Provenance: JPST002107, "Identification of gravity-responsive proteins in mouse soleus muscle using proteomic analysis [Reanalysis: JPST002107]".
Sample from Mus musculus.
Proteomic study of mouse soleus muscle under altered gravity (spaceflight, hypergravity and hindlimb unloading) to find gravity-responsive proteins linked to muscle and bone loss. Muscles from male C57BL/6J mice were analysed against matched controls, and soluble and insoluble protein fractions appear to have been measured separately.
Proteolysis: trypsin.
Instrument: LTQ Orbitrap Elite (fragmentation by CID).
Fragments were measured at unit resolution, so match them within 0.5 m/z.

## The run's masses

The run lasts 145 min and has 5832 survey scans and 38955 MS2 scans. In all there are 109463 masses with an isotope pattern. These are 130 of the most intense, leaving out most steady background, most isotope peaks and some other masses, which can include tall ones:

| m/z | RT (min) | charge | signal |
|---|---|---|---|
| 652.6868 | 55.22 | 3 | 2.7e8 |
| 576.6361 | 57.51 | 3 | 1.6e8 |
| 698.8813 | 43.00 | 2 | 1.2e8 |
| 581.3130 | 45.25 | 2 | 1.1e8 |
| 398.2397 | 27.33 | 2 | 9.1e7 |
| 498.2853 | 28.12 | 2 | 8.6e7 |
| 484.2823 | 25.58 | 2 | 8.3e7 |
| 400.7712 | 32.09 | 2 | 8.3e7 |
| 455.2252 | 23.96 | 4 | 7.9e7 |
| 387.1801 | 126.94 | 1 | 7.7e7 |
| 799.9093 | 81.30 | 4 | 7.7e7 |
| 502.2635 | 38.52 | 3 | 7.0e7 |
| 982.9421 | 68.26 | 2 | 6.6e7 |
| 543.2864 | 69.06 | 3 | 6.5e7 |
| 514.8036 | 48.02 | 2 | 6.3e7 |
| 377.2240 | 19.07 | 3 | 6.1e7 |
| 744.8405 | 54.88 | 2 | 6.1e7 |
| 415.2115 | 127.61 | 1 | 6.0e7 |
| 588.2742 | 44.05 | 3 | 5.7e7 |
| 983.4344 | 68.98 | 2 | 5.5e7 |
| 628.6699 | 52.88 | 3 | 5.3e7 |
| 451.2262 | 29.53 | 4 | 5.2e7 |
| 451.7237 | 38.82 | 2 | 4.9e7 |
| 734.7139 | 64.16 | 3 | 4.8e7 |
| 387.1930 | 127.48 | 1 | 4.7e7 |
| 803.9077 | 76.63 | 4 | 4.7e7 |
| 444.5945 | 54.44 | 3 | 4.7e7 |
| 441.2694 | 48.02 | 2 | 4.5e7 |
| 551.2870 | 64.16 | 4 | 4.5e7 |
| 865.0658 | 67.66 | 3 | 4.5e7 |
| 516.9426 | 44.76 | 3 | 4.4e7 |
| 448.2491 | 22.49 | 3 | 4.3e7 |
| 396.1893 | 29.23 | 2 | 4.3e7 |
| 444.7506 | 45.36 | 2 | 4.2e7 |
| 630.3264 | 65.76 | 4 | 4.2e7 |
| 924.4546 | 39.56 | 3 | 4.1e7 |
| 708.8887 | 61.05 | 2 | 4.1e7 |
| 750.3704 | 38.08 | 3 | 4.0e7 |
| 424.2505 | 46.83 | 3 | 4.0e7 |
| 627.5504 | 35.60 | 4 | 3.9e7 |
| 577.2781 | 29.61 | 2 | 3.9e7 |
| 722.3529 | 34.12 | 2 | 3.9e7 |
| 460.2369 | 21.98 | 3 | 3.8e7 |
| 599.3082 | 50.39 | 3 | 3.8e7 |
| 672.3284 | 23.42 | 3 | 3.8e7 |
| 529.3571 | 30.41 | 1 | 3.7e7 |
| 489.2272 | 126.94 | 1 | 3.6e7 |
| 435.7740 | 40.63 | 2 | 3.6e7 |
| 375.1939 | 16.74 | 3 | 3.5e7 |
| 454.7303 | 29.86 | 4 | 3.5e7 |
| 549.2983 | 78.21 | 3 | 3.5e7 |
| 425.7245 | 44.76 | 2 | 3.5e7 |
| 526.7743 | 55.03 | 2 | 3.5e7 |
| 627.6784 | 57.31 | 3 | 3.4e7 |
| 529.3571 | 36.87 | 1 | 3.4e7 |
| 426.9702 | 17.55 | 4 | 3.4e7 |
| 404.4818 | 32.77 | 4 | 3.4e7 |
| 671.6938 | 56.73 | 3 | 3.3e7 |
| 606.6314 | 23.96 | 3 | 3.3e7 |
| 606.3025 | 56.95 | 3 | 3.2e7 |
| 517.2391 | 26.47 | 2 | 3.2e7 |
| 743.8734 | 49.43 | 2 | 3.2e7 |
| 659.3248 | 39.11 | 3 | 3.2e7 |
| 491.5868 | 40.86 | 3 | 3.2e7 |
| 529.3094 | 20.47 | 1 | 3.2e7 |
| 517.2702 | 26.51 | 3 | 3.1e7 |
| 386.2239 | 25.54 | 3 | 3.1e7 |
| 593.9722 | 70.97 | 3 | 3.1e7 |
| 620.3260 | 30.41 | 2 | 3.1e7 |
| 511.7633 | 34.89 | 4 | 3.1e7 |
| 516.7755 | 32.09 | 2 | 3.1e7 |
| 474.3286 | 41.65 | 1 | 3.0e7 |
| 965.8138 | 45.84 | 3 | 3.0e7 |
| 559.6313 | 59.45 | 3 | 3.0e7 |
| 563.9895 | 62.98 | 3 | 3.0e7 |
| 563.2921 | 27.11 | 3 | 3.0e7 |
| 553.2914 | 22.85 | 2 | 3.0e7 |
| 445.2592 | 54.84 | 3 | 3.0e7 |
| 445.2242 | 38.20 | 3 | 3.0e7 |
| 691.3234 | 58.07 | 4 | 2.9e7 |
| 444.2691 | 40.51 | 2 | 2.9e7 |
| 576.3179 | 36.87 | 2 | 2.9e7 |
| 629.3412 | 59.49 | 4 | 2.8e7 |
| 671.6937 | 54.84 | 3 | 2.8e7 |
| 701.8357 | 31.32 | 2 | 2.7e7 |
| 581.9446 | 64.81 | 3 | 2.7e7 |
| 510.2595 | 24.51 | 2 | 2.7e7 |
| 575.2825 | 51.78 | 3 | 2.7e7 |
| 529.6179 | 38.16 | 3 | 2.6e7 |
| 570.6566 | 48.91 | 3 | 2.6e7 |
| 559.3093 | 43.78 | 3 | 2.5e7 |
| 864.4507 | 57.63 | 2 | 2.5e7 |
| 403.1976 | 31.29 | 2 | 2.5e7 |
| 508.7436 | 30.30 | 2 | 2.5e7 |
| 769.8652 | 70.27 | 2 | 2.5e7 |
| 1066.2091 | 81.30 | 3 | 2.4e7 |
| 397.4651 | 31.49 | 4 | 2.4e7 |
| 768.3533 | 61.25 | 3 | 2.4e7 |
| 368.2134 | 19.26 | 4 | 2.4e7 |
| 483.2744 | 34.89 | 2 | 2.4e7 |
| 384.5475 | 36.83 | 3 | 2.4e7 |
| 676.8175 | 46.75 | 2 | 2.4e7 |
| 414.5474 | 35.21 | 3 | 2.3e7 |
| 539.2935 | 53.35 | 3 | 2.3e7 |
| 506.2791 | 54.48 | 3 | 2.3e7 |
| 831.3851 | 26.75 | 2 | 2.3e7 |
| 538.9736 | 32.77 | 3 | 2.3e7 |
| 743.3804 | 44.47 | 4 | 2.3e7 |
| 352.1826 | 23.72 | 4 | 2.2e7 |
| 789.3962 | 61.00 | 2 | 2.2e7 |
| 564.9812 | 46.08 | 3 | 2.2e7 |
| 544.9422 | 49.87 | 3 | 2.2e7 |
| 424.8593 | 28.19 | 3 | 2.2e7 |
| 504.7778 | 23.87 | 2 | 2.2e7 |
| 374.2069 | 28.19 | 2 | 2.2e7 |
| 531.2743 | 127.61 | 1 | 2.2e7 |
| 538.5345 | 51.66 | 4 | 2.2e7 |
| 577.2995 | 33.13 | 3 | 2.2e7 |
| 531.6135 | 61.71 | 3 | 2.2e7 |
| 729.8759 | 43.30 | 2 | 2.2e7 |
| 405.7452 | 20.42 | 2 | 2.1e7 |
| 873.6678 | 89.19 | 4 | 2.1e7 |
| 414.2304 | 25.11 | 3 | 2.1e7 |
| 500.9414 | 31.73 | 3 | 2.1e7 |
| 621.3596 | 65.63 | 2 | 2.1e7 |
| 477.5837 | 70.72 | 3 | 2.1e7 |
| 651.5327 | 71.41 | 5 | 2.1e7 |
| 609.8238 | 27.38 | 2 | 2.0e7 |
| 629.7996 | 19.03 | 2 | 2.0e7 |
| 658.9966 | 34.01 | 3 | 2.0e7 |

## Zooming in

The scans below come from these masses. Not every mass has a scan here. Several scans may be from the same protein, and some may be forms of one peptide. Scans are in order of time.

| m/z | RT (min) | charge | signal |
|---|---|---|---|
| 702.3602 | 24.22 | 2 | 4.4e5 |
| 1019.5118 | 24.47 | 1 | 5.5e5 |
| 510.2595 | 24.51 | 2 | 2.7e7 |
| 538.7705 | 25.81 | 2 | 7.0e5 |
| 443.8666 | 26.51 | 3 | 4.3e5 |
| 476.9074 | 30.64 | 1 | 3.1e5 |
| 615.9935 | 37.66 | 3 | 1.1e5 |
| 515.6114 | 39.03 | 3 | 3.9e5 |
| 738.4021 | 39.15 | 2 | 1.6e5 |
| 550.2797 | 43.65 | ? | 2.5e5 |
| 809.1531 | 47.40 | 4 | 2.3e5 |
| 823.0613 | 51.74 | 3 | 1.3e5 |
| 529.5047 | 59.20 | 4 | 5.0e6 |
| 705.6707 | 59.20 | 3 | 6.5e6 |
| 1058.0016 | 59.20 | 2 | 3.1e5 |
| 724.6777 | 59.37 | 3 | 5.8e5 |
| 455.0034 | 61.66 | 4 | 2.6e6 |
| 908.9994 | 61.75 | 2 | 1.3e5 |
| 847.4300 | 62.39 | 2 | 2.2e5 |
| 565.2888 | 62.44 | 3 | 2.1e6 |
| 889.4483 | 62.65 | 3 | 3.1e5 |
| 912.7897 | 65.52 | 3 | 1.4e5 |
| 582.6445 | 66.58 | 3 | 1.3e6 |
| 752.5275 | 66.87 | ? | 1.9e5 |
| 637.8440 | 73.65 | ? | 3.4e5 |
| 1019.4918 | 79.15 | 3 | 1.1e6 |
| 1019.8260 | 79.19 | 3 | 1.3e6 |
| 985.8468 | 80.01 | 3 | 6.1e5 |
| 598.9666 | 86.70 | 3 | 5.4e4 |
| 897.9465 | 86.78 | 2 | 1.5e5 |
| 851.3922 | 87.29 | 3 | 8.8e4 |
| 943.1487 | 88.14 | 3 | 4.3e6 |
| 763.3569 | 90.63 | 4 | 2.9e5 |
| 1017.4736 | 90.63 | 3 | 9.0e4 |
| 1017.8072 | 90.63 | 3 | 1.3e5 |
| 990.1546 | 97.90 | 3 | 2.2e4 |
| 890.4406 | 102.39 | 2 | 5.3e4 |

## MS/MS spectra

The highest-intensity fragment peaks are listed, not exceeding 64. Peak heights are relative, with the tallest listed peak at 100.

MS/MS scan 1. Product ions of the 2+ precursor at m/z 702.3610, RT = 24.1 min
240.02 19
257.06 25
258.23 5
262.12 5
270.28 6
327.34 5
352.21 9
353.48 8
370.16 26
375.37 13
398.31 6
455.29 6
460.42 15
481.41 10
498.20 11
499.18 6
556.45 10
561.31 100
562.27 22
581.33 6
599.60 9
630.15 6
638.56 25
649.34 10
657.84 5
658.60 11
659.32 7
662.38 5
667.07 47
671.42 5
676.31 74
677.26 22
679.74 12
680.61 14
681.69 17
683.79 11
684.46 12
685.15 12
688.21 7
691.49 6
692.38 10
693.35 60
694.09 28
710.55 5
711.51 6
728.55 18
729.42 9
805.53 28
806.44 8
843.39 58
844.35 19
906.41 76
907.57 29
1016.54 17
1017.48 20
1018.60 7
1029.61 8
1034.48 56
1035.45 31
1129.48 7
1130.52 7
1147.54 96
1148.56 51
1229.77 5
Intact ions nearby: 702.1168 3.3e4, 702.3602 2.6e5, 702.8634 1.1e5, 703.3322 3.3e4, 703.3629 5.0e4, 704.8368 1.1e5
Interpreted peaks:
240.02 b2-H2O
262.12 y2
375.37 y3
481.41 b4-H2O
561.31 y5
562.27 y5 M+1
657.84 y11-H2O(2+)
667.07 y11(2+)
693.35 prec-H2O(2+)
711.51 b6-H2O
843.39 b7
844.35 b7 M+1
1016.54 y9-NH3
1029.61 b9
1129.48 y10-NH3
1130.52 y10-NH3 M+1
1229.77 b11
Proposed peptides:
1. AK(cm)LQTENGELSR | 0.75
From: Myosin-7 (Myh7, Q91Z83), if the peptide is right

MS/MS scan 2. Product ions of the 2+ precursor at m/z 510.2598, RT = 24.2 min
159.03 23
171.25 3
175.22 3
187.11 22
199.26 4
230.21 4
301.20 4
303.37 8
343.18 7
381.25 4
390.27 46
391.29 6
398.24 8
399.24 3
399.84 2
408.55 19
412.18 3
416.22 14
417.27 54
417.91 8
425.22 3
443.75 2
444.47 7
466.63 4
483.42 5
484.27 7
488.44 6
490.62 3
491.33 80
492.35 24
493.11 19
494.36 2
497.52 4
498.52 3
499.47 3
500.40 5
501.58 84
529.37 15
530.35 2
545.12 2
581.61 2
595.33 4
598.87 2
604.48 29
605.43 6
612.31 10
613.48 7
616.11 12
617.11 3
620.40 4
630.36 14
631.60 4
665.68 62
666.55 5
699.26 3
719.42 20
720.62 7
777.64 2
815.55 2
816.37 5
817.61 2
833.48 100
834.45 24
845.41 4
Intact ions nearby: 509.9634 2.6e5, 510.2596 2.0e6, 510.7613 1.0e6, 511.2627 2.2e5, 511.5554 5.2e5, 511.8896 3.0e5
Interpreted peaks:
159.03 a2
175.22 y1
187.11 b2
301.20 b3
303.37 y2
390.27 y3
391.29 y3 M+1
398.24 b4-H2O
416.22 b4
417.27 y7(2+)
491.33 y4
492.35 y4 M+1
501.58 prec-H2O(2+)
529.37 b5
530.35 b5 M+1
604.48 y5
605.43 y5 M+1
612.31 b6-H2O
630.36 b6
719.42 y6
815.55 y7-H2O
833.48 y7
834.45 y7 M+1
845.41 b8
Proposed peptides:
1. SVNDLTSQR | 0.99
From: Myosin-7 (Myh7, Q91Z83)

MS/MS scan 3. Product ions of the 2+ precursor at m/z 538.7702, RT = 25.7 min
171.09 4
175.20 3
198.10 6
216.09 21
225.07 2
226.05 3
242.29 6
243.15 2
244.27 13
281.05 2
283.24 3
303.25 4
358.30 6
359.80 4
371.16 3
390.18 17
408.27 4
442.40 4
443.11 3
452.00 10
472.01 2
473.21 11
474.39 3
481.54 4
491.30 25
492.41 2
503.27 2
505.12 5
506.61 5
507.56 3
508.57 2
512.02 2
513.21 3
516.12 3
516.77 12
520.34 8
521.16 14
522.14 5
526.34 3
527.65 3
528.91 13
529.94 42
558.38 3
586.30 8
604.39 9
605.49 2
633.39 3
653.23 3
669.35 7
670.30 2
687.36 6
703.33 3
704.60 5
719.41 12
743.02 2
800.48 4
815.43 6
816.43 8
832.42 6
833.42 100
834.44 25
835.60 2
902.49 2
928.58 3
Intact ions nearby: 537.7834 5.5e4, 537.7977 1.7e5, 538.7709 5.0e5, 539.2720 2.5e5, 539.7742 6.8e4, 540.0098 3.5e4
Against scan 2, this peptide measures about 57.02 Da heavier. The peaks in common include scan 2's y1, y2, y3, y4, y5, y6 and y7. Moved by the same mass: scan 2's b2 to 244.27, b3 to 358.30, b4 to 473.21, b5 to 586.30, b6 to 687.36.
Interpreted peaks:
175.20 y1
216.09 a2
244.27 b2
303.25 y2
358.30 b3
390.18 y3
473.21 b4
474.39 b4 M+1
491.30 y4
492.41 y4 M+1
529.94 prec-H2O(2+)
586.30 b5
604.39 y5
605.49 y5 M+1
669.35 b6-H2O
687.36 b6
719.41 y6
815.43 y7-H2O
816.43 y7-NH3
833.42 y7
834.44 y7 M+1
902.49 b8
Proposed peptides:
1. (cam)-SVNDLTSQR | 0.65
From: Myosin-7 (Myh7, Q91Z83), if the peptide is right

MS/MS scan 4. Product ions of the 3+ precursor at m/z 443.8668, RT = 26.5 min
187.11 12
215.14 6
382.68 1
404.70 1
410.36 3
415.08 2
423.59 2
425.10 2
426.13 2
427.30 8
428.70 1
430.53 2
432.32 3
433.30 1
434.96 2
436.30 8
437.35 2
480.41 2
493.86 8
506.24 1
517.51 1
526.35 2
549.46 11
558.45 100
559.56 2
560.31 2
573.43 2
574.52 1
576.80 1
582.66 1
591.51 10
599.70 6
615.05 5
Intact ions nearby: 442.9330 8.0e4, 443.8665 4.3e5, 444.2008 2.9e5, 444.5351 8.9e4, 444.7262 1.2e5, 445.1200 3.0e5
Interpreted peaks:
187.11 a2
215.14 b2
410.36 y9(3+)
427.30 y6-H2O(2+)
436.30 y6(2+)
493.86 y7(2+)
549.46 y8-H2O(2+)
558.45 y8(2+)
615.05 y9(2+)
Proposed peptides:
1. TLEDQMNEH(cam)R | 0.20
2. TLEDQM(cam)NEHR | 0.10
3. TLEDQMNE(cam)HR | 0.10
Too few site-determining ions to place the modification firmly.
From: Myosin-7 (Myh7, Q91Z83), if the peptide is right

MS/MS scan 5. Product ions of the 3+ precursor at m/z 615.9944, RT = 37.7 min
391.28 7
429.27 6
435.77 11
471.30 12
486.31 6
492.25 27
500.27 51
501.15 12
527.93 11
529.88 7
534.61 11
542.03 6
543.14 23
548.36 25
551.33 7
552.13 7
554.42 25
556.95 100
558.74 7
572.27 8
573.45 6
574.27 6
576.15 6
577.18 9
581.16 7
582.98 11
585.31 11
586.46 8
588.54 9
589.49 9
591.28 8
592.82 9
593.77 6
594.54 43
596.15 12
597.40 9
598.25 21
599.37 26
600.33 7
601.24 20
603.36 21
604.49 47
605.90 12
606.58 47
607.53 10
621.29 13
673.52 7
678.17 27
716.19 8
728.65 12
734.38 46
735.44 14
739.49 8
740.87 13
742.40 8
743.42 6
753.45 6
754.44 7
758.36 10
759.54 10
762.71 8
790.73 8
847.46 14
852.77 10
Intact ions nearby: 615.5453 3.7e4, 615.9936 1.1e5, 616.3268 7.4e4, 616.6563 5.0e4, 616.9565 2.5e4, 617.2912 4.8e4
Interpreted peaks:
391.28 y3
429.27 b3
435.77 b7(2+)
492.25 y4
500.27 b8(2+)
556.95 b9(2+)
604.49 b10-H2O(2+)
621.29 y5
678.17 b11(2+)
728.65 b12(2+)
734.38 y6
735.44 y6 M+1
742.40 b6
847.46 y7
Proposed peptides:
1. (cam)-SRKLAEQELIETSER | 0.40
2. SRK(cam)LAEQELIETSER | 0.25
Too few site-determining ions to place the modification firmly.
From: Myosin-7 (Myh7, Q91Z83) (or a close relative), if the peptide is right

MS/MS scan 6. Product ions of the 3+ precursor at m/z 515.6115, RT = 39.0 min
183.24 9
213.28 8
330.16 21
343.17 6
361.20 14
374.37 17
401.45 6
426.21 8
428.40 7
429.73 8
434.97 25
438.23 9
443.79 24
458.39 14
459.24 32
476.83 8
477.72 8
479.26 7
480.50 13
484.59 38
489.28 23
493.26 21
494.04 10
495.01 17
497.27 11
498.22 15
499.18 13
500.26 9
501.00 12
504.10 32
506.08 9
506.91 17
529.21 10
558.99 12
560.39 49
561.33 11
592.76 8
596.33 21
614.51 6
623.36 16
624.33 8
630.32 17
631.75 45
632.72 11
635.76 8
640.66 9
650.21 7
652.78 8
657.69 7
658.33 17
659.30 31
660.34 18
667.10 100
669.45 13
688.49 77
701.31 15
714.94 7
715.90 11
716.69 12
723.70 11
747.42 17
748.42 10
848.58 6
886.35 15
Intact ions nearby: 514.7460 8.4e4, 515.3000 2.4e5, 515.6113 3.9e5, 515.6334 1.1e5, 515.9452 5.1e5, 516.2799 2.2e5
Interpreted peaks:
213.28 b2
343.17 y2-H2O
361.20 y2
428.40 b4
443.79 b8(2+)
489.28 y3
493.26 b9(2+)
560.39 y4
561.33 y4 M+1
592.76 b11(2+)
614.51 y10-H2O(2+)
623.36 y10(2+)
659.30 y5
660.34 y5 M+1
667.10 y11(2+)
723.70 y12(2+)
886.35 b8
Proposed peptides:
1. VLSKANSE(cam)VAQWR | 0.45
2. VLSK(cam)ANSEVAQWR | 0.30
Too few site-determining ions to place the modification firmly.
From: Myosin-7 (Myh7, Q91Z83) (or a close relative), if the peptide is right

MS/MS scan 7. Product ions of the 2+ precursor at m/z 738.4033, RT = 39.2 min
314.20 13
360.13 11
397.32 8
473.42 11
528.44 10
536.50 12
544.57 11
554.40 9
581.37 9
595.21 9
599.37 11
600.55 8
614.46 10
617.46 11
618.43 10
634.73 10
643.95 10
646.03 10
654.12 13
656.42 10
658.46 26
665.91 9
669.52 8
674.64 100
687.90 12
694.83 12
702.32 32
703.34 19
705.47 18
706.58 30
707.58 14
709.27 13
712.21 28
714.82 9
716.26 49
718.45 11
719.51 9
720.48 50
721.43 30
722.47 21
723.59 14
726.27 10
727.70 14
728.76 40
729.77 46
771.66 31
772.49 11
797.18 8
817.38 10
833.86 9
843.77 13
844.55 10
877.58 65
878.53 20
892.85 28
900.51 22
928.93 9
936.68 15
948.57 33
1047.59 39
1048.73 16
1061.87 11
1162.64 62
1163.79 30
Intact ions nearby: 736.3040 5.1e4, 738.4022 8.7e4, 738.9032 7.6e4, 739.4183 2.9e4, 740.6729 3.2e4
Interpreted peaks:
314.20 b2
360.13 y3
473.42 y4
658.46 y6
674.64 y11(2+)
705.47 b5
729.77 prec-H2O(2+)
771.66 y7
772.49 y7 M+1
900.51 y8
1047.59 y9
1048.73 y9 M+1
1162.64 y10
1163.79 y10 M+1
Proposed peptides:
1. KK(cam)DFELNALNAR | 0.50
2. K(cam)KDFELNALNAR | 0.15
3. (cam)-KKDFELNALNAR | 0.10
Too few site-determining ions to place the modification firmly.
From: Myosin-7 (Myh7, Q91Z83), if the peptide is right

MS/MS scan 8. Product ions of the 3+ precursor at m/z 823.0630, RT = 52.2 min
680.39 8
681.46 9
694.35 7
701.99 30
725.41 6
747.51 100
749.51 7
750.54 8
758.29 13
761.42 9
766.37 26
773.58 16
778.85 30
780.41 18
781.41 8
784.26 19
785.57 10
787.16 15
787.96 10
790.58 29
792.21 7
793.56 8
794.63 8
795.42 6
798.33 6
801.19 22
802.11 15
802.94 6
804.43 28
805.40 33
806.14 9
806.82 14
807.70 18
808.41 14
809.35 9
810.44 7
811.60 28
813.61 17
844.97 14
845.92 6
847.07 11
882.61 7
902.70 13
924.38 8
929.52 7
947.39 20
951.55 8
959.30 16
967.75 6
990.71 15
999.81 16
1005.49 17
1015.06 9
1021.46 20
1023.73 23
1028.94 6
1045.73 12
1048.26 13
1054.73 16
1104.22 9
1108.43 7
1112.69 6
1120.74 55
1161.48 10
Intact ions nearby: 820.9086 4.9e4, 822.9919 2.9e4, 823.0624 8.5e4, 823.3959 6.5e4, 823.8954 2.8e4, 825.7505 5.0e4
Interpreted peaks:
680.39 y12(2+)
747.51 y19(3+)
780.41 y14(2+)
790.58 b13(2+)
844.97 y15(2+)
847.07 b14(2+)
882.61 b15(2+)
902.70 y16(2+)
959.30 y17(2+)
990.71 b17(2+)
1023.73 y18(2+)
1054.73 b18(2+)
1104.22 b19(2+)
1108.43 b9
1120.74 y19(2+)
Proposed peptides:
1. VQH(cam)ELDEAEERADIAESQVNK | 0.55
2. (cam)-VQHELDEAEERADIAESQVNK | 0.15
3. VQHE(cam)LDEAEERADIAESQVNK | 0.10
Too few site-determining ions to place the modification firmly.
From: Myosin-7 (Myh7, Q91Z83) (or a close relative)

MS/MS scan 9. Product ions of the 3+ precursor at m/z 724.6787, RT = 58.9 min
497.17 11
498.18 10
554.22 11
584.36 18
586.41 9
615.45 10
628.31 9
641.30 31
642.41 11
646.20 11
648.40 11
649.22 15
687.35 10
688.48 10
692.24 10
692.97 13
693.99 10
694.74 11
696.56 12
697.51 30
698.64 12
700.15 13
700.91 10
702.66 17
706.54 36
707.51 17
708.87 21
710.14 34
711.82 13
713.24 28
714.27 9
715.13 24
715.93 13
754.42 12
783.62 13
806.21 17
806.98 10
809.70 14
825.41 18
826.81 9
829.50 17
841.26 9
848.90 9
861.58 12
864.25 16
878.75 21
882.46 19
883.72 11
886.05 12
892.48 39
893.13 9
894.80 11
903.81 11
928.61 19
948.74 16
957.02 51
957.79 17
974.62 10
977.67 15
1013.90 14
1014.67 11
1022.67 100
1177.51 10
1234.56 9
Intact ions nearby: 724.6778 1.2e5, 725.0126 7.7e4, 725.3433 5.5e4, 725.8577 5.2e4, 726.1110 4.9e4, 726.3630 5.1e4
Interpreted peaks:
554.22 y4
628.31 y10(2+)
641.30 y5
642.41 y5 M+1
692.97 y11(2+)
710.14 b12(2+)
754.42 y6
882.46 y7
892.48 y15(2+)
957.02 y16(2+)
1022.67 y17(2+)
1177.51 b10
Proposed peptides:
1. KMEGDLNEMEIQLSH(cam)ANR | 0.65
From: Myosin-7 (Myh7, Q91Z83), if the peptide is right

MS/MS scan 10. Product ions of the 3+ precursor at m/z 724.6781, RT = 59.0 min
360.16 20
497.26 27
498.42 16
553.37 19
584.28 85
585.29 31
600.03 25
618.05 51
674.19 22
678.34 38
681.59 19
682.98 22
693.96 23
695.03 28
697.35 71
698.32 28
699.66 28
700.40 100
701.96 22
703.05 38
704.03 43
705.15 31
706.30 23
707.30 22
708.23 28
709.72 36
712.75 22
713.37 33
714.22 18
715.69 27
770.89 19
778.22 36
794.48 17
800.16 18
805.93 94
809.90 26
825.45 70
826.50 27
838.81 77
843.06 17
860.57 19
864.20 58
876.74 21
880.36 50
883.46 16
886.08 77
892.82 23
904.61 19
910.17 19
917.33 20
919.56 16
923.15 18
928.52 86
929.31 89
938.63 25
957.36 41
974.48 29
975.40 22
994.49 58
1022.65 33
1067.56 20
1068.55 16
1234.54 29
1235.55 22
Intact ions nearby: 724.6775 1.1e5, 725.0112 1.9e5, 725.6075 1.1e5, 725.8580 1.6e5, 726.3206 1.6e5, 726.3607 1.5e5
Interpreted peaks:
360.16 y3
497.26 y4
553.37 b9(2+)
584.28 y5
585.29 y5 M+1
600.03 y10(2+)
618.05 b10(2+)
674.19 b11(2+)
697.35 y6
698.32 y6 M+1
713.37 b6-H2O
714.22 b6-H2O M+1
778.22 y13(2+)
825.45 y7
826.50 y7 M+1
838.81 b14(2+)
864.20 y15(2+)
919.56 y16-H2O(2+)
928.52 y16(2+)
938.63 y8
957.36 b8-NH3
974.48 b8
975.40 b8 M+1
1067.56 y9
1068.55 y9 M+1
1234.54 b10
1235.55 b10 M+1
Proposed peptides:
1. K(cam)MEGDLNEMEIQLSHANR | 0.25
2. KM(cam)EGDLNEMEIQLSHANR | 0.20
3. (cam)-KMEGDLNEMEIQLSHANR | 0.15
4. KMEGD(cam)LNEMEIQLSHANR | 0.05
Too few site-determining ions to place the modification firmly.
From: Myosin-7 (Myh7, Q91Z83), if the peptide is right

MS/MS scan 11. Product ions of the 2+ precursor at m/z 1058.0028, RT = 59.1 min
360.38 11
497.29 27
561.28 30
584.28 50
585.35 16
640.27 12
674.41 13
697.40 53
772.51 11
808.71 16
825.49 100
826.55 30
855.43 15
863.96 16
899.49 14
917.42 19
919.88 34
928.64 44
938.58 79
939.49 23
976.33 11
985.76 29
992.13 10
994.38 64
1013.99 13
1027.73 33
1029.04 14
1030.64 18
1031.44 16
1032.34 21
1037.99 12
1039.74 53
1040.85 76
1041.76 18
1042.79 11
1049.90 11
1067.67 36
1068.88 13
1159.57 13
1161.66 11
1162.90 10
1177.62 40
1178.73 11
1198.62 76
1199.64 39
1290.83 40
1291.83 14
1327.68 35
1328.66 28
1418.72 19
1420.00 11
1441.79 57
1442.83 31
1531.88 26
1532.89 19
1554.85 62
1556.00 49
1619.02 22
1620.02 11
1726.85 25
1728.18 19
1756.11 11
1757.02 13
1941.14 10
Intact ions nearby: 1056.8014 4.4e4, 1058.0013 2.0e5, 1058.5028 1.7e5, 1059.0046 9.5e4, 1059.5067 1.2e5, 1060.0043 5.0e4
Interpreted peaks:
360.38 y3
497.29 y4
561.28 b5
584.28 y5
585.35 y5 M+1
674.41 b6
697.40 y6
825.49 y7
826.55 y7 M+1
863.96 y15(2+)
899.49 b8-H2O
917.42 b8
928.64 y16(2+)
938.58 y8
939.49 y8 M+1
994.38 y17(2+)
1067.67 y9
1159.57 b10-H2O
1177.62 b10
1178.73 b10 M+1
1198.62 y10
1199.64 y10 M+1
1327.68 y11
1328.66 y11 M+1
1418.72 b12
1441.79 y12
1442.83 y12 M+1
1531.88 b13
1532.89 b13 M+1
1554.85 y13
1556.00 y13 M+1
1726.85 y15
Proposed peptides:
1. KMEGDLNEMEIQLSHANR | 0.99
From: Myosin-7 (Myh7, Q91Z83)

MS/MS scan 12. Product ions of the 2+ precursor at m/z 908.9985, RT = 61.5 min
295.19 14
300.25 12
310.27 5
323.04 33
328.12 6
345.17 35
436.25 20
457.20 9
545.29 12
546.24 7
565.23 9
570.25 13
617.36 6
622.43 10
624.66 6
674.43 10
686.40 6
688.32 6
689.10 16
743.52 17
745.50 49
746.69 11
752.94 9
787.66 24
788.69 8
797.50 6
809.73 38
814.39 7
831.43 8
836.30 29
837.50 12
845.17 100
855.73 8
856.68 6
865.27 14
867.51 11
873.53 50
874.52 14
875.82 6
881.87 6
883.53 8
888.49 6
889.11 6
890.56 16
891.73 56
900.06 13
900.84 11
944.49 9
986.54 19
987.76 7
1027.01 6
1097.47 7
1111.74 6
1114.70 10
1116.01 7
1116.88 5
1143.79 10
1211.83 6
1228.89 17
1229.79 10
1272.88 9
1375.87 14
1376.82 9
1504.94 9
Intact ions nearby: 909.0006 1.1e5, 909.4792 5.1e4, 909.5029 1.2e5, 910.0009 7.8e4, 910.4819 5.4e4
Interpreted peaks:
295.19 b3-H2O
545.29 y4
674.43 y5
686.40 b6-NH3
688.32 y11(2+)
745.50 y6
746.69 y6 M+1
752.94 y12(2+)
809.73 y13(2+)
814.39 b7-NH3
831.43 b7
873.53 y7
874.52 y7 M+1
900.06 prec-H2O(2+)
944.49 b8
986.54 y8
1114.70 y9
1143.79 b10
1211.83 y10-NH3
1228.89 y10
1229.79 y10 M+1
1272.88 b11
1375.87 y11
1376.82 y11 M+1
1504.94 y12
Proposed peptides:
1. AQLEFNQIKAEIERK | 0.99
From: Myosin-7 (Myh7, Q91Z83) (or a close relative)

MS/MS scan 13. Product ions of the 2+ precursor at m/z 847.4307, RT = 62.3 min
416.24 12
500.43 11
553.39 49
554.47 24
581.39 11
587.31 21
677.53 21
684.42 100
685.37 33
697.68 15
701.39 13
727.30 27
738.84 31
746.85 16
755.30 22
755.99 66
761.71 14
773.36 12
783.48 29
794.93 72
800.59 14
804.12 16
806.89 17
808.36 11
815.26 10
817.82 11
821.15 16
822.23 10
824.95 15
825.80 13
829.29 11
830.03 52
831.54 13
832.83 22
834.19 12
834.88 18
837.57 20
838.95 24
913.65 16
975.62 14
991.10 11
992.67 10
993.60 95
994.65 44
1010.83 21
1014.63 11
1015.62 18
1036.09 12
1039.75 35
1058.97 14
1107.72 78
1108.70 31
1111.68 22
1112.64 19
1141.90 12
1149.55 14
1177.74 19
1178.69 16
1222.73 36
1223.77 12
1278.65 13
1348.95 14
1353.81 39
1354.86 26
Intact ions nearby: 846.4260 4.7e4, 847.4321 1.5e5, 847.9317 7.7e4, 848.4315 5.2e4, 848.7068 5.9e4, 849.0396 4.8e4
Interpreted peaks:
416.24 y3
553.39 y4
587.31 b6
677.53 y11(2+)
684.42 y5
685.37 y5 M+1
701.39 b7
783.48 y6
804.12 y14(2+)
993.60 y8
994.65 y8 M+1
1107.72 y9
1108.70 y9 M+1
1222.73 y10
1223.77 y10 M+1
1278.65 b12
1353.81 y11
1354.86 y11 M+1
Proposed peptides:
1. SPGVMDNPLVMHQLR | 0.99
From: Myosin-7 (Myh7, Q91Z83)

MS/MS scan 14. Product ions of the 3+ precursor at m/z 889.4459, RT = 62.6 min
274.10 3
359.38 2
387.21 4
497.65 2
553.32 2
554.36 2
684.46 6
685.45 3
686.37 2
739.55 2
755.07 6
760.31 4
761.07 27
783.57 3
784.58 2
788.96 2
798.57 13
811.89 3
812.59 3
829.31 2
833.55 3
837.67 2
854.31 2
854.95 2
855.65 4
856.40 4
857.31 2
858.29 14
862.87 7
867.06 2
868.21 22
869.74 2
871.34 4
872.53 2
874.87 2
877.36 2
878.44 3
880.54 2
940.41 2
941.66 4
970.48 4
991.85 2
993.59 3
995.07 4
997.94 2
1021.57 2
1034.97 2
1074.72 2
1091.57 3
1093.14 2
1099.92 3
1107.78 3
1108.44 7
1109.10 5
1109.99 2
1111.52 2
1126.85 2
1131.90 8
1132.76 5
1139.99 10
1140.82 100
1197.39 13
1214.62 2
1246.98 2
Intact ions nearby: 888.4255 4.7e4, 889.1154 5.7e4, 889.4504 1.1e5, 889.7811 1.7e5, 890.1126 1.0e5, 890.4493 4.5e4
Against scan 13, this peptide measures about 972.47 Da heavier. Recurring here: that scan's y4, y5, y6, y8 and y9.
Interpreted peaks:
274.10 b2
387.21 b3
553.32 y4
684.46 y5
761.07 y20(3+)
783.57 y6
784.58 y6 M+1
798.57 y21(3+)
811.89 y14(2+)
855.65 y15(2+)
940.41 b8-NH3
993.59 y8
1107.78 y9
1140.82 y20(2+)
1197.39 y21(2+)
Proposed peptides:
1. C(cam)IIPN(deam)ETKSPGVM(ox)DNPLVMHQLR | 0.55
2. C(cam)IIPNETKSP(ox)GVMDN(deam)PLVMHQLR | 0.10
Too few site-determining ions to place the modification firmly.
From: Myosin-7 (Myh7, Q91Z83), if the peptide is right

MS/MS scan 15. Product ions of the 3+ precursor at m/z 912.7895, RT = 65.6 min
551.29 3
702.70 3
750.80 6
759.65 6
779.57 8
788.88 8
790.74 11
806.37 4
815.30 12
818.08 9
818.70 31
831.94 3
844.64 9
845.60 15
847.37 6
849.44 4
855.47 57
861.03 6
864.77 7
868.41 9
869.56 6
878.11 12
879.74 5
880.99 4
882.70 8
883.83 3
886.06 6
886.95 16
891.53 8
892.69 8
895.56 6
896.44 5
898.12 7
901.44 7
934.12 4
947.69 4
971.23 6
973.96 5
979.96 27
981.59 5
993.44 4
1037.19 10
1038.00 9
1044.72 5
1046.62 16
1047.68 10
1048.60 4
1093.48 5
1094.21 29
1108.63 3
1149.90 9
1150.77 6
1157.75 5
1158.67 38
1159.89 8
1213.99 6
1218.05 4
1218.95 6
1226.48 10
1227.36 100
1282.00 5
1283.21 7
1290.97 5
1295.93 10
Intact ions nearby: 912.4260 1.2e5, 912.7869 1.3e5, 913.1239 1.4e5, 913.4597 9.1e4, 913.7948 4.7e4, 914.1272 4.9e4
Interpreted peaks:
551.29 b4
779.57 b6
790.74 b13(2+)
815.30 y14(2+)
818.08 y21(3+)
844.64 y7
891.53 b7-NH3
979.96 y17(2+)
1037.19 y18(2+)
1044.72 y9
1108.63 b9
1157.75 y10
1226.48 y21(2+)
Proposed peptides:
1. (cam)-VQHELDEAEERADIAESQVNKLR | 0.65
2. VQH(cam)ELDEAEERADIAESQVNKLR | 0.10
3. VQHE(cam)LDEAEERADIAESQVNKLR | 0.05
Too few site-determining ions to place the modification firmly.
From: Myosin-7 (Myh7, Q91Z83) (or a close relative)

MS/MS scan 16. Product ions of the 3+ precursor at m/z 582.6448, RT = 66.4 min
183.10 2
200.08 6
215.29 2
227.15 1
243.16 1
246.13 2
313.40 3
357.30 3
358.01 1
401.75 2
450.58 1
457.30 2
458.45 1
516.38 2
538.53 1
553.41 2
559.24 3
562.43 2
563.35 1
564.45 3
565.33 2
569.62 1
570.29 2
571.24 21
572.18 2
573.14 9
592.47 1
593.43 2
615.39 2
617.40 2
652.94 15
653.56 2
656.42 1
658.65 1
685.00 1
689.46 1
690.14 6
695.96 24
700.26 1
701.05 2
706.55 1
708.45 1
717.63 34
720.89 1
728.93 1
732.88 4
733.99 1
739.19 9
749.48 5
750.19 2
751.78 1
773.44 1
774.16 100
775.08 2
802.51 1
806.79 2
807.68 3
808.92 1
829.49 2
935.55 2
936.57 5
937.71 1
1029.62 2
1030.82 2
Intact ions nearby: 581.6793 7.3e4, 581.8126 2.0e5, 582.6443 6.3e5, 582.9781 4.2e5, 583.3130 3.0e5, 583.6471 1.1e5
Interpreted peaks: nothing assigned
Proposed peptides: unassigned

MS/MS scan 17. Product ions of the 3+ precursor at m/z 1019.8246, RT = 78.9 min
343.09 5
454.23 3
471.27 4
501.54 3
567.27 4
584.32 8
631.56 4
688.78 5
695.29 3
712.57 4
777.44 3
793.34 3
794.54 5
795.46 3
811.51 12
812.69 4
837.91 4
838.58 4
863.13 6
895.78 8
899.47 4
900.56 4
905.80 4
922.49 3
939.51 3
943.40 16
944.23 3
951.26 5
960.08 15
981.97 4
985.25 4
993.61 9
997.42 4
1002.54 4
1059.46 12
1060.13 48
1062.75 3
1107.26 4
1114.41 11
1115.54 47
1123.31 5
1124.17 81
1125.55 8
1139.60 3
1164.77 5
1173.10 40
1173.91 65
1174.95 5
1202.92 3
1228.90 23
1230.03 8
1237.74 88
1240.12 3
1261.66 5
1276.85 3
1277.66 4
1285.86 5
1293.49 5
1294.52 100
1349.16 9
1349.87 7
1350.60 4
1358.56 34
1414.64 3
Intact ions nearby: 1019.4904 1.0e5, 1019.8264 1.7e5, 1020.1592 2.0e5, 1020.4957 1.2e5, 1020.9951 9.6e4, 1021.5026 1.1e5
Interpreted peaks:
343.09 b3
454.23 b4-NH3
471.27 b4
501.54 y4
567.27 b5-NH3
584.32 b5
793.34 b7-H2O
811.51 b7
812.69 b7 M+1
838.58 y14(2+)
922.49 b8-NH3
939.51 b8
943.40 y24(3+)
960.08 y16(2+)
993.61 b9-NH3
1060.13 y18(2+)
1124.17 y19(2+)
1139.60 b10
1173.91 y20(2+)
1228.90 y21-H2O(2+) or y21-NH3(2+)
1237.74 y21(2+)
1261.66 y10
1294.52 y22(2+)
1349.16 y23-H2O(2+)
1358.56 y23(2+)
1414.64 y24(2+)
Proposed peptides:
1. NDLQLQVQAEQDN(deam)LADAEERC(cam)DQLIK | 0.50
2. NDLQLQVQAEQ(deam)DNLADAEERC(cam)DQLIK | 0.25
3. NDLQLQVQAEQDNLADAEERC(cam)DQLIK isolated at M+1 | 0.05
4. NDLQLQVQAEQDNLADAEERC(cam)DQ(deam)LIK | 0.05
From: Myosin-7 (Myh7, Q91Z83)

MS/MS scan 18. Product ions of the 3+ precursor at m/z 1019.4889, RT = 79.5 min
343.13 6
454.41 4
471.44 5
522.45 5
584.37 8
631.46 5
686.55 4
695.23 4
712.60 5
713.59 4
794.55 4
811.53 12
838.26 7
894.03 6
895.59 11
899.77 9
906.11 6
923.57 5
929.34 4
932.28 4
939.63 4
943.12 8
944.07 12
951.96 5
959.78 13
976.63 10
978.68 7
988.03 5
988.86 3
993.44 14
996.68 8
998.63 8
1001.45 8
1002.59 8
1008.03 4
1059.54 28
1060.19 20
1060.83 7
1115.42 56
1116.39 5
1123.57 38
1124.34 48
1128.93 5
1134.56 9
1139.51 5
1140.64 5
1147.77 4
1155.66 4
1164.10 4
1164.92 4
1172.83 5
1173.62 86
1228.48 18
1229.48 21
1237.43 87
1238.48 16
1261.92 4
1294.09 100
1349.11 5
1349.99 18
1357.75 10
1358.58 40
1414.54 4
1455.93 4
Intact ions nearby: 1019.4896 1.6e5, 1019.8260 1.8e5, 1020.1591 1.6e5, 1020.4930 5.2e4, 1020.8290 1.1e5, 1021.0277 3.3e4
Interpreted peaks:
343.13 b3
584.37 b5
631.46 y10(2+)
811.53 b7
895.59 y15(2+)
899.77 y23-H2O(3+) or y23-NH3(3+)
939.63 b8
959.78 y16(2+)
993.44 b9-NH3
998.63 b18(2+)
1059.54 y18(2+)
1123.57 y19(2+)
1139.51 b10
1228.48 y21-H2O(2+) or y21-NH3(2+)
1237.43 y21(2+)
1294.09 y22(2+)
1357.75 y23(2+)
1358.58 y11-H2O
1414.54 y24(2+)
1455.93 b25(2+)
Proposed peptides:
1. NDLQLQVQAEQDNLADAEERC(cam)DQLIK | 0.99
From: Myosin-7 (Myh7, Q91Z83)

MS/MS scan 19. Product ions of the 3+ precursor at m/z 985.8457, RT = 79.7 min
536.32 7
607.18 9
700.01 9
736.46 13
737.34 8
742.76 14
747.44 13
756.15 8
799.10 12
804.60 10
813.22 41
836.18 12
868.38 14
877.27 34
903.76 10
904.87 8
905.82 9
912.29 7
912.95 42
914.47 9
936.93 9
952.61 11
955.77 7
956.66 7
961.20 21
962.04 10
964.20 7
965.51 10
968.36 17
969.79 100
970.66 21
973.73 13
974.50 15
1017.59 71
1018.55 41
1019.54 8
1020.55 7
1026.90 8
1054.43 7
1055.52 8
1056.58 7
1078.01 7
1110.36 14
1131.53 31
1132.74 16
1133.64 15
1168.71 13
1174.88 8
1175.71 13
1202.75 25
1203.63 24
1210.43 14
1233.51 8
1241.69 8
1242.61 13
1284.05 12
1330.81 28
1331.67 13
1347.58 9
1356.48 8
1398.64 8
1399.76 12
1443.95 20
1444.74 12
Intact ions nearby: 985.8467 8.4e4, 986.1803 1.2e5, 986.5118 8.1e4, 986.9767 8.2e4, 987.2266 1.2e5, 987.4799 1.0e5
Interpreted peaks:
536.32 y5
607.18 y6
700.01 b13(2+)
736.46 y7
747.44 b14-H2O(2+)
813.22 b15(2+)
877.27 b16(2+)
912.95 b17(2+)
956.66 y18-H2O(2+)
961.20 b18-H2O(2+)
965.51 y18(2+)
969.79 b18(2+)
1017.59 y10
1054.43 b20(2+)
1131.53 y11
1202.75 y12
1203.63 y12 M+1
1242.61 y24(2+) or a12
1398.64 b13
Proposed peptides:
1. KDQTPGKGTLEDQIIQ(deam)ANPALEAFGNAK | 0.45
2. KDQTPGKGTLEDQIIQAN(deam)PALEAFGNAK | 0.20
3. KDQTPGKGTLEDQIIQANPALEAFGNAK isolated at M+1 | 0.15
4. KDQTPGKGTLEDQ(deam)IIQANPALEAFGNAK | 0.05
From: Myosin-7 (Myh7, Q91Z83)

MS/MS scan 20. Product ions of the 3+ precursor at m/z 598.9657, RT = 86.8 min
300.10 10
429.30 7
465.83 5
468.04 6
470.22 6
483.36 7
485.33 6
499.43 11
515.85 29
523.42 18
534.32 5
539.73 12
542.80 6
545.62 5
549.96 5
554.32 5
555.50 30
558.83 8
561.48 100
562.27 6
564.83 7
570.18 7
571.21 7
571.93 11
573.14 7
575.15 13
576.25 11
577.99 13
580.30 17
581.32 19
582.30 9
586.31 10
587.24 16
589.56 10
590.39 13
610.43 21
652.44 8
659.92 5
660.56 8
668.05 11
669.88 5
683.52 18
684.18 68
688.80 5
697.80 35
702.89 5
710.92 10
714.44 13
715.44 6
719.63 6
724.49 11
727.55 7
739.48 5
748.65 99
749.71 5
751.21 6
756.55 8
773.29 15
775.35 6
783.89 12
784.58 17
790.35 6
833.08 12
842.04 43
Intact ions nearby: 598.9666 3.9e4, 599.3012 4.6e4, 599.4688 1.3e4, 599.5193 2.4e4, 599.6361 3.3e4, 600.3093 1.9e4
Interpreted peaks:
300.10 b3
429.30 b4
465.83 y9(2+)
499.43 y14(3+)
539.73 y10(2+)
561.48 y16(3+)
575.15 y11(2+)
610.43 y12(2+)
660.56 y5
684.18 y13(2+)
714.44 y6-NH3
715.44 y6-NH3 M+1
748.65 y14(2+)
783.89 y15(2+)
Proposed peptides:
1. (ac)-ADAEM(ox)AAFGAAAPFLRK | 0.95
From: Myosin-7 (Myh7, Q91Z83)

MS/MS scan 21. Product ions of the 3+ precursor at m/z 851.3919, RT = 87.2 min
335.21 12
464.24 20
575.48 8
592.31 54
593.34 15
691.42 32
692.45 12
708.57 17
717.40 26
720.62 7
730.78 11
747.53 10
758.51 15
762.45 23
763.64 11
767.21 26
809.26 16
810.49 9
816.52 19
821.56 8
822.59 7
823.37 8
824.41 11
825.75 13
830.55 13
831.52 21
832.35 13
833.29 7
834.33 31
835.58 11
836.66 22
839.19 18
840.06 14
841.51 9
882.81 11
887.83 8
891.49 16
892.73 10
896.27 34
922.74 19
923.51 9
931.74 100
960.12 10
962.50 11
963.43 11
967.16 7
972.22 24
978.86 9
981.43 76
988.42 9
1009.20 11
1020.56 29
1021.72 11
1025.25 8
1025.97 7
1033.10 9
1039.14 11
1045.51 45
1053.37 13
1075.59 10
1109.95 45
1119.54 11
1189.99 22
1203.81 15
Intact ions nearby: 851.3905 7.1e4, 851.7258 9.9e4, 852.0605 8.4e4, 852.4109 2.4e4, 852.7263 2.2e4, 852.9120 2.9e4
Interpreted peaks:
335.21 y2
464.24 y3
592.31 y4
593.34 y4 M+1
691.42 y5
692.45 y5 M+1
708.57 b12-H2O(2+)
717.40 b12(2+)
747.53 b6
762.45 y6
763.64 y6 M+1
767.21 b13(2+)
816.52 b7-H2O
831.52 b14(2+)
834.33 b7
891.49 y7
896.27 b15(2+)
922.74 b16-H2O(2+)
931.74 b16(2+)
960.12 y16(2+)
962.50 b8
972.22 b17-H2O(2+)
981.43 b17(2+)
1020.56 y8
1021.72 y8 M+1
1053.37 y18(2+)
1075.59 b9
1109.95 b19(2+)
1119.54 y9
Proposed peptides:
1. (cam)-KM(ox)DADLSQLQTEVEEAVQEC(cam)R | 0.40
2. K(cam)M(ox)DADLSQLQTEVEEAVQEC(cam)R | 0.20
3. KM(ox)D(cam)ADLSQLQTEVEEAVQEC(cam)R | 0.05
4. KM(ox)DAD(cam)LSQLQTEVEEAVQEC(cam)R | 0.05
Too few site-determining ions to place the modification firmly.
From: Myosin-7 (Myh7, Q91Z83), if the peptide is right

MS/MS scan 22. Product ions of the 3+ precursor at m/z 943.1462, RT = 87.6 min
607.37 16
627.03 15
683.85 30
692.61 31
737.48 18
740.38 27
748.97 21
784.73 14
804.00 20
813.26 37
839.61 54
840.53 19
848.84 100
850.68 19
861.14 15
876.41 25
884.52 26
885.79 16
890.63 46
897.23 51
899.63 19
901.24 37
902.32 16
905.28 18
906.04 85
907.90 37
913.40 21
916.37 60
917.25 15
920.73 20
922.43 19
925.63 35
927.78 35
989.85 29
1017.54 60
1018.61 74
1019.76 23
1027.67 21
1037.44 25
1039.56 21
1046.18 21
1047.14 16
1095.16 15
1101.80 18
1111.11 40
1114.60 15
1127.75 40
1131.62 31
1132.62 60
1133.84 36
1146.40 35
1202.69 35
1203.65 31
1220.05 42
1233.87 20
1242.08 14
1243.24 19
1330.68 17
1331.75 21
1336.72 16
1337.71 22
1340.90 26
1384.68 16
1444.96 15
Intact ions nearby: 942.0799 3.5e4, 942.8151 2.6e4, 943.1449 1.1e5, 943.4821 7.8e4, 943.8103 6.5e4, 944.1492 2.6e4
Interpreted peaks:
607.37 y6
683.85 b13-H2O(2+)
692.61 b13(2+)
813.26 b15(2+)
848.84 b16(2+)
901.24 y17(2+)
906.04 b17(2+)
920.73 y9
1017.54 y10
1027.67 b10
1111.11 b21(2+)
1114.60 y11-NH3 or a11
1131.62 y11
1146.40 b22(2+)
1202.69 y12
1203.65 y12 M+1
1220.05 b23(2+)
1242.08 y24(2+)
1330.68 y13
1384.68 b13
Proposed peptides:
1. DQTPGKGTLEDQ(deam)IIQANPALEAFGNAK | 0.40
2. DQTPGKGTLEDQIIQ(deam)ANPALEAFGNAK | 0.25
3. DQTPGKGTLEDQIIQAN(deam)PALEAFGNAK | 0.15
4. DQ(deam)TPGKGTLEDQIIQANPALEAFGNAK | 0.10
Too few site-determining ions to place the modification firmly.
From: Myosin-7 (Myh7, Q91Z83)

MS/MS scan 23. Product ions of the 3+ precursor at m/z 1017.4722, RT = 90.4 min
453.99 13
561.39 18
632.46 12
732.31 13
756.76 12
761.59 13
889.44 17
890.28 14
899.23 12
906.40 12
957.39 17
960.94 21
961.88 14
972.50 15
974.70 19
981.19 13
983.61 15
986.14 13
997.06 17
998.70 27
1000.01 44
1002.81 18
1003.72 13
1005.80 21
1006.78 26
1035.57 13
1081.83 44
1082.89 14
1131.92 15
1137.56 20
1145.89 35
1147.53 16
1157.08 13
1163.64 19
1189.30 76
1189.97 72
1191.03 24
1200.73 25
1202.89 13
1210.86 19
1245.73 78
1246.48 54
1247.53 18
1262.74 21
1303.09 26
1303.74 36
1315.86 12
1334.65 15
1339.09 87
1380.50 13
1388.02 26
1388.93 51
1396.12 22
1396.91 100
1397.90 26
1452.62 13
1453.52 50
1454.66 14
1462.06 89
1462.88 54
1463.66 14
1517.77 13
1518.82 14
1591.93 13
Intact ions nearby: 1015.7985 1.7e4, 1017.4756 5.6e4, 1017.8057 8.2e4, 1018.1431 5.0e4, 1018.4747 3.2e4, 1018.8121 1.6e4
Interpreted peaks:
453.99 y7(2+)
561.39 b5
889.44 b8
906.40 y7
960.94 y16(2+)
1035.57 y8
1081.83 y18(2+)
1145.89 y19(2+)
1163.64 y9
1189.30 y20(2+)
1245.73 y21(2+)
1262.74 y10
1303.09 y22(2+)
1339.09 y23(2+)
1396.12 y24(2+)
1452.62 b25(2+) or y25-H2O(2+)
1462.06 y25(2+)
Proposed peptides:
1. KMDADLSQLQTEVEEAVQEC(cam)RNAEEK | 0.99
From: Myosin-7 (Myh7, Q91Z83)

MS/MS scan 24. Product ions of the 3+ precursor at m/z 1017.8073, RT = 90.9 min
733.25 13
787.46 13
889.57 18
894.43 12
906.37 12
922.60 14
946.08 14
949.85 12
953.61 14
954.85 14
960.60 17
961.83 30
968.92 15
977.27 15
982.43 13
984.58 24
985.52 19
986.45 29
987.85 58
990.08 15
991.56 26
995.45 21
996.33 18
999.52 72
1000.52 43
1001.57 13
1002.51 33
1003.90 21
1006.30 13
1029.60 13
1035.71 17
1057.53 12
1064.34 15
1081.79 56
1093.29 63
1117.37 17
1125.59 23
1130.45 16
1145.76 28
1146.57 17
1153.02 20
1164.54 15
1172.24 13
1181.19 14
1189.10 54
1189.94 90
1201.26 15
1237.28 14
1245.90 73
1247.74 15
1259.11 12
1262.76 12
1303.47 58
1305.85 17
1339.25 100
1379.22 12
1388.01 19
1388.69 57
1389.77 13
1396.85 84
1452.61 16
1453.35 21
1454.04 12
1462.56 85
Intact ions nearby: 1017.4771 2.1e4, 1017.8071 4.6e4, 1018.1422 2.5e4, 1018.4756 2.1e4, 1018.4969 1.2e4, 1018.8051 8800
Interpreted peaks:
906.37 y7
984.58 b9-H2O
999.52 b18-H2O(2+)
1002.51 b9
1081.79 y18(2+)
1130.45 b10
1145.76 y19(2+)
1153.02 b20(2+)
1189.10 y20(2+)
1245.90 y21(2+)
1262.76 y10
1303.47 y22(2+)
1452.61 b25(2+) or y25-H2O(2+)
1462.56 y12
Proposed peptides:
1. KMDADLSQLQTEVEEAVQEC(cam)RNAEEK isolated at M+1 | 0.85
From: Myosin-7 (Myh7, Q91Z83)

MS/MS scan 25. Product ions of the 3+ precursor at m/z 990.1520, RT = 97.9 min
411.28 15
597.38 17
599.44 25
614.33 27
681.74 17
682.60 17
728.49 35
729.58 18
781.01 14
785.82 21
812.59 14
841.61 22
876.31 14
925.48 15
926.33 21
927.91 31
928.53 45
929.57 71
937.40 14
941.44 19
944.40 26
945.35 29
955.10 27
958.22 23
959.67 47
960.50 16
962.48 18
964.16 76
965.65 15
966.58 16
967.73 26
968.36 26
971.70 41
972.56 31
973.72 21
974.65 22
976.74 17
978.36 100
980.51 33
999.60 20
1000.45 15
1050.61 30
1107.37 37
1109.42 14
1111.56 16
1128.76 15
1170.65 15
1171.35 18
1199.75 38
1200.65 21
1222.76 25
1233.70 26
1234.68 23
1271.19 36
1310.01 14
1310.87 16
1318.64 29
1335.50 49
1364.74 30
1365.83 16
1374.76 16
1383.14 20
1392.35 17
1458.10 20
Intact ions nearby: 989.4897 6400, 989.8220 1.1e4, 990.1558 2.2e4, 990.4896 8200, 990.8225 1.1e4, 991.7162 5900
Interpreted peaks: nothing assigned
Proposed peptides: unassigned

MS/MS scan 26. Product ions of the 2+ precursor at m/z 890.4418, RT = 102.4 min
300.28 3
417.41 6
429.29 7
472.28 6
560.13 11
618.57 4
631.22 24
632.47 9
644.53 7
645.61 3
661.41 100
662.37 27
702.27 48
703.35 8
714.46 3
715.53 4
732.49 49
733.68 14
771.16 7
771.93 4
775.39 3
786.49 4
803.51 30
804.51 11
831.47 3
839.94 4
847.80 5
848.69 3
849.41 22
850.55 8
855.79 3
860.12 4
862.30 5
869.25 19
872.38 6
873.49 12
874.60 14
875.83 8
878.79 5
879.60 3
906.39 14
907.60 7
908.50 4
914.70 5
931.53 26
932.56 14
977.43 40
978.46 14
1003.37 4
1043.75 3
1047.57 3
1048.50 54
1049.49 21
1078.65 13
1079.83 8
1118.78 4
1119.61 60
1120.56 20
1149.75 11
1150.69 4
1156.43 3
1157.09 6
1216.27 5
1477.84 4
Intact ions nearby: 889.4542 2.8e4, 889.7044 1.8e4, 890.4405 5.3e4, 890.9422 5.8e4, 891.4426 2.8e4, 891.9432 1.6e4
Interpreted peaks: nothing assigned
Proposed peptides: no confident match

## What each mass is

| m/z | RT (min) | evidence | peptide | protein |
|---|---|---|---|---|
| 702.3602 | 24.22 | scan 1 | AK(cm)LQTENGELSR (uncertain) | Myh7, if the peptide is right |
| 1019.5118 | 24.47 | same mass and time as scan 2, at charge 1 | SVNDLTSQR | Myh7 |
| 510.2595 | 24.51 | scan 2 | SVNDLTSQR | Myh7 |
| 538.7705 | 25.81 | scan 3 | (cam)-SVNDLTSQR (uncertain) | Myh7, if the peptide is right |
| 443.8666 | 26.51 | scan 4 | TLEDQMNEH(cam)R (only a guess) | Myh7, if the peptide is right |
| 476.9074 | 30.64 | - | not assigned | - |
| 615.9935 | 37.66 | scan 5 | (cam)-SRKLAEQELIETSER (only a guess) | Myh7 (or a close relative), if the peptide is right |
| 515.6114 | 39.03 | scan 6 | VLSKANSE(cam)VAQWR (only a guess) | Myh7 (or a close relative), if the peptide is right |
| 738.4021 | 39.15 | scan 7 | KK(cam)DFELNALNAR (only a guess) | Myh7, if the peptide is right |
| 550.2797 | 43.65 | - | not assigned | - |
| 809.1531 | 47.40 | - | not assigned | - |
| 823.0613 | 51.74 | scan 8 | VQH(cam)ELDEAEERADIAESQVNK (site uncertain) | Myh7 (or a close relative) |
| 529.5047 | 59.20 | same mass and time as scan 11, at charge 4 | KMEGDLNEMEIQLSHANR | Myh7 |
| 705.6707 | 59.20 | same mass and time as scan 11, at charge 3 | KMEGDLNEMEIQLSHANR | Myh7 |
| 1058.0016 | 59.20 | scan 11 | KMEGDLNEMEIQLSHANR | Myh7 |
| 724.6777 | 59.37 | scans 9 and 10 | KMEGDLNEMEIQLSH(cam)ANR (uncertain) | Myh7, if the peptide is right |
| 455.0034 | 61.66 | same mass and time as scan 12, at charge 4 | AQLEFNQIKAEIERK | Myh7 (or a close relative) |
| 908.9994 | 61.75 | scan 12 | AQLEFNQIKAEIERK | Myh7 (or a close relative) |
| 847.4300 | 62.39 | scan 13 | SPGVMDNPLVMHQLR | Myh7 |
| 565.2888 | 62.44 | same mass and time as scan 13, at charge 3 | SPGVMDNPLVMHQLR | Myh7 |
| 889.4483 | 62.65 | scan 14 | C(cam)IIPN(deam)ETKSPGVM(ox)DNPLVMHQLR (uncertain) | Myh7, if the peptide is right |
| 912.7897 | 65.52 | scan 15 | (cam)-VQHELDEAEERADIAESQVNKLR (site uncertain) | Myh7 (or a close relative) |
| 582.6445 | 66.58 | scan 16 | not assigned | - |
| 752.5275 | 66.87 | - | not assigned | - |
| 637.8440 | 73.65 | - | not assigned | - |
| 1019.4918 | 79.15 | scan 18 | NDLQLQVQAEQDNLADAEERC(cam)DQLIK | Myh7 |
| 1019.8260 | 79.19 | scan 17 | NDLQLQVQAEQDN(deam)LADAEERC(cam)DQLIK (modification uncertain) | Myh7 |
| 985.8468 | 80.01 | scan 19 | KDQTPGKGTLEDQIIQ(deam)ANPALEAFGNAK (modification uncertain) | Myh7 |
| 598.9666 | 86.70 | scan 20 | (ac)-ADAEM(ox)AAFGAAAPFLRK | Myh7 |
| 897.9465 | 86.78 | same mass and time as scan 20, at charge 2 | (ac)-ADAEM(ox)AAFGAAAPFLRK | Myh7 |
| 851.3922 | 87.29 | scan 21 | (cam)-KM(ox)DADLSQLQTEVEEAVQEC(cam)R (only a guess) | Myh7, if the peptide is right |
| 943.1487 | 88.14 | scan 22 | DQTPGKGTLEDQ(deam)IIQANPALEAFGNAK (site uncertain) | Myh7 |
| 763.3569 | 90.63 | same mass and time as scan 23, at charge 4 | KMDADLSQLQTEVEEAVQEC(cam)RNAEEK | Myh7 |
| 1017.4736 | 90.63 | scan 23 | KMDADLSQLQTEVEEAVQEC(cam)RNAEEK | Myh7 |
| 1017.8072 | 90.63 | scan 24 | KMDADLSQLQTEVEEAVQEC(cam)RNAEEK isolated at M+1 | Myh7 |
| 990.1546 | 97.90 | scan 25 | not assigned | - |
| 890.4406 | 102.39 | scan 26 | not assigned | - |

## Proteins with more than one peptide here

- Scans 2, 8, 11, 12, 13, 15, 17, 18, 19, 20, 22, 23 and 24: 11 peptides of Myosin-7 (Myh7, Q91Z83). These scans cover residues 2-18, 207-234, 680-694, 885-910, 1269-1277, 1561-1575, 1617-1634, 1729-1754 and 1899-1921 of its 1935 residues. 3 of the peptides could also come from a close relative. Scans 1, 3, 4, 5, 6, 7, 9, 10, 14 and 21 may belong here too.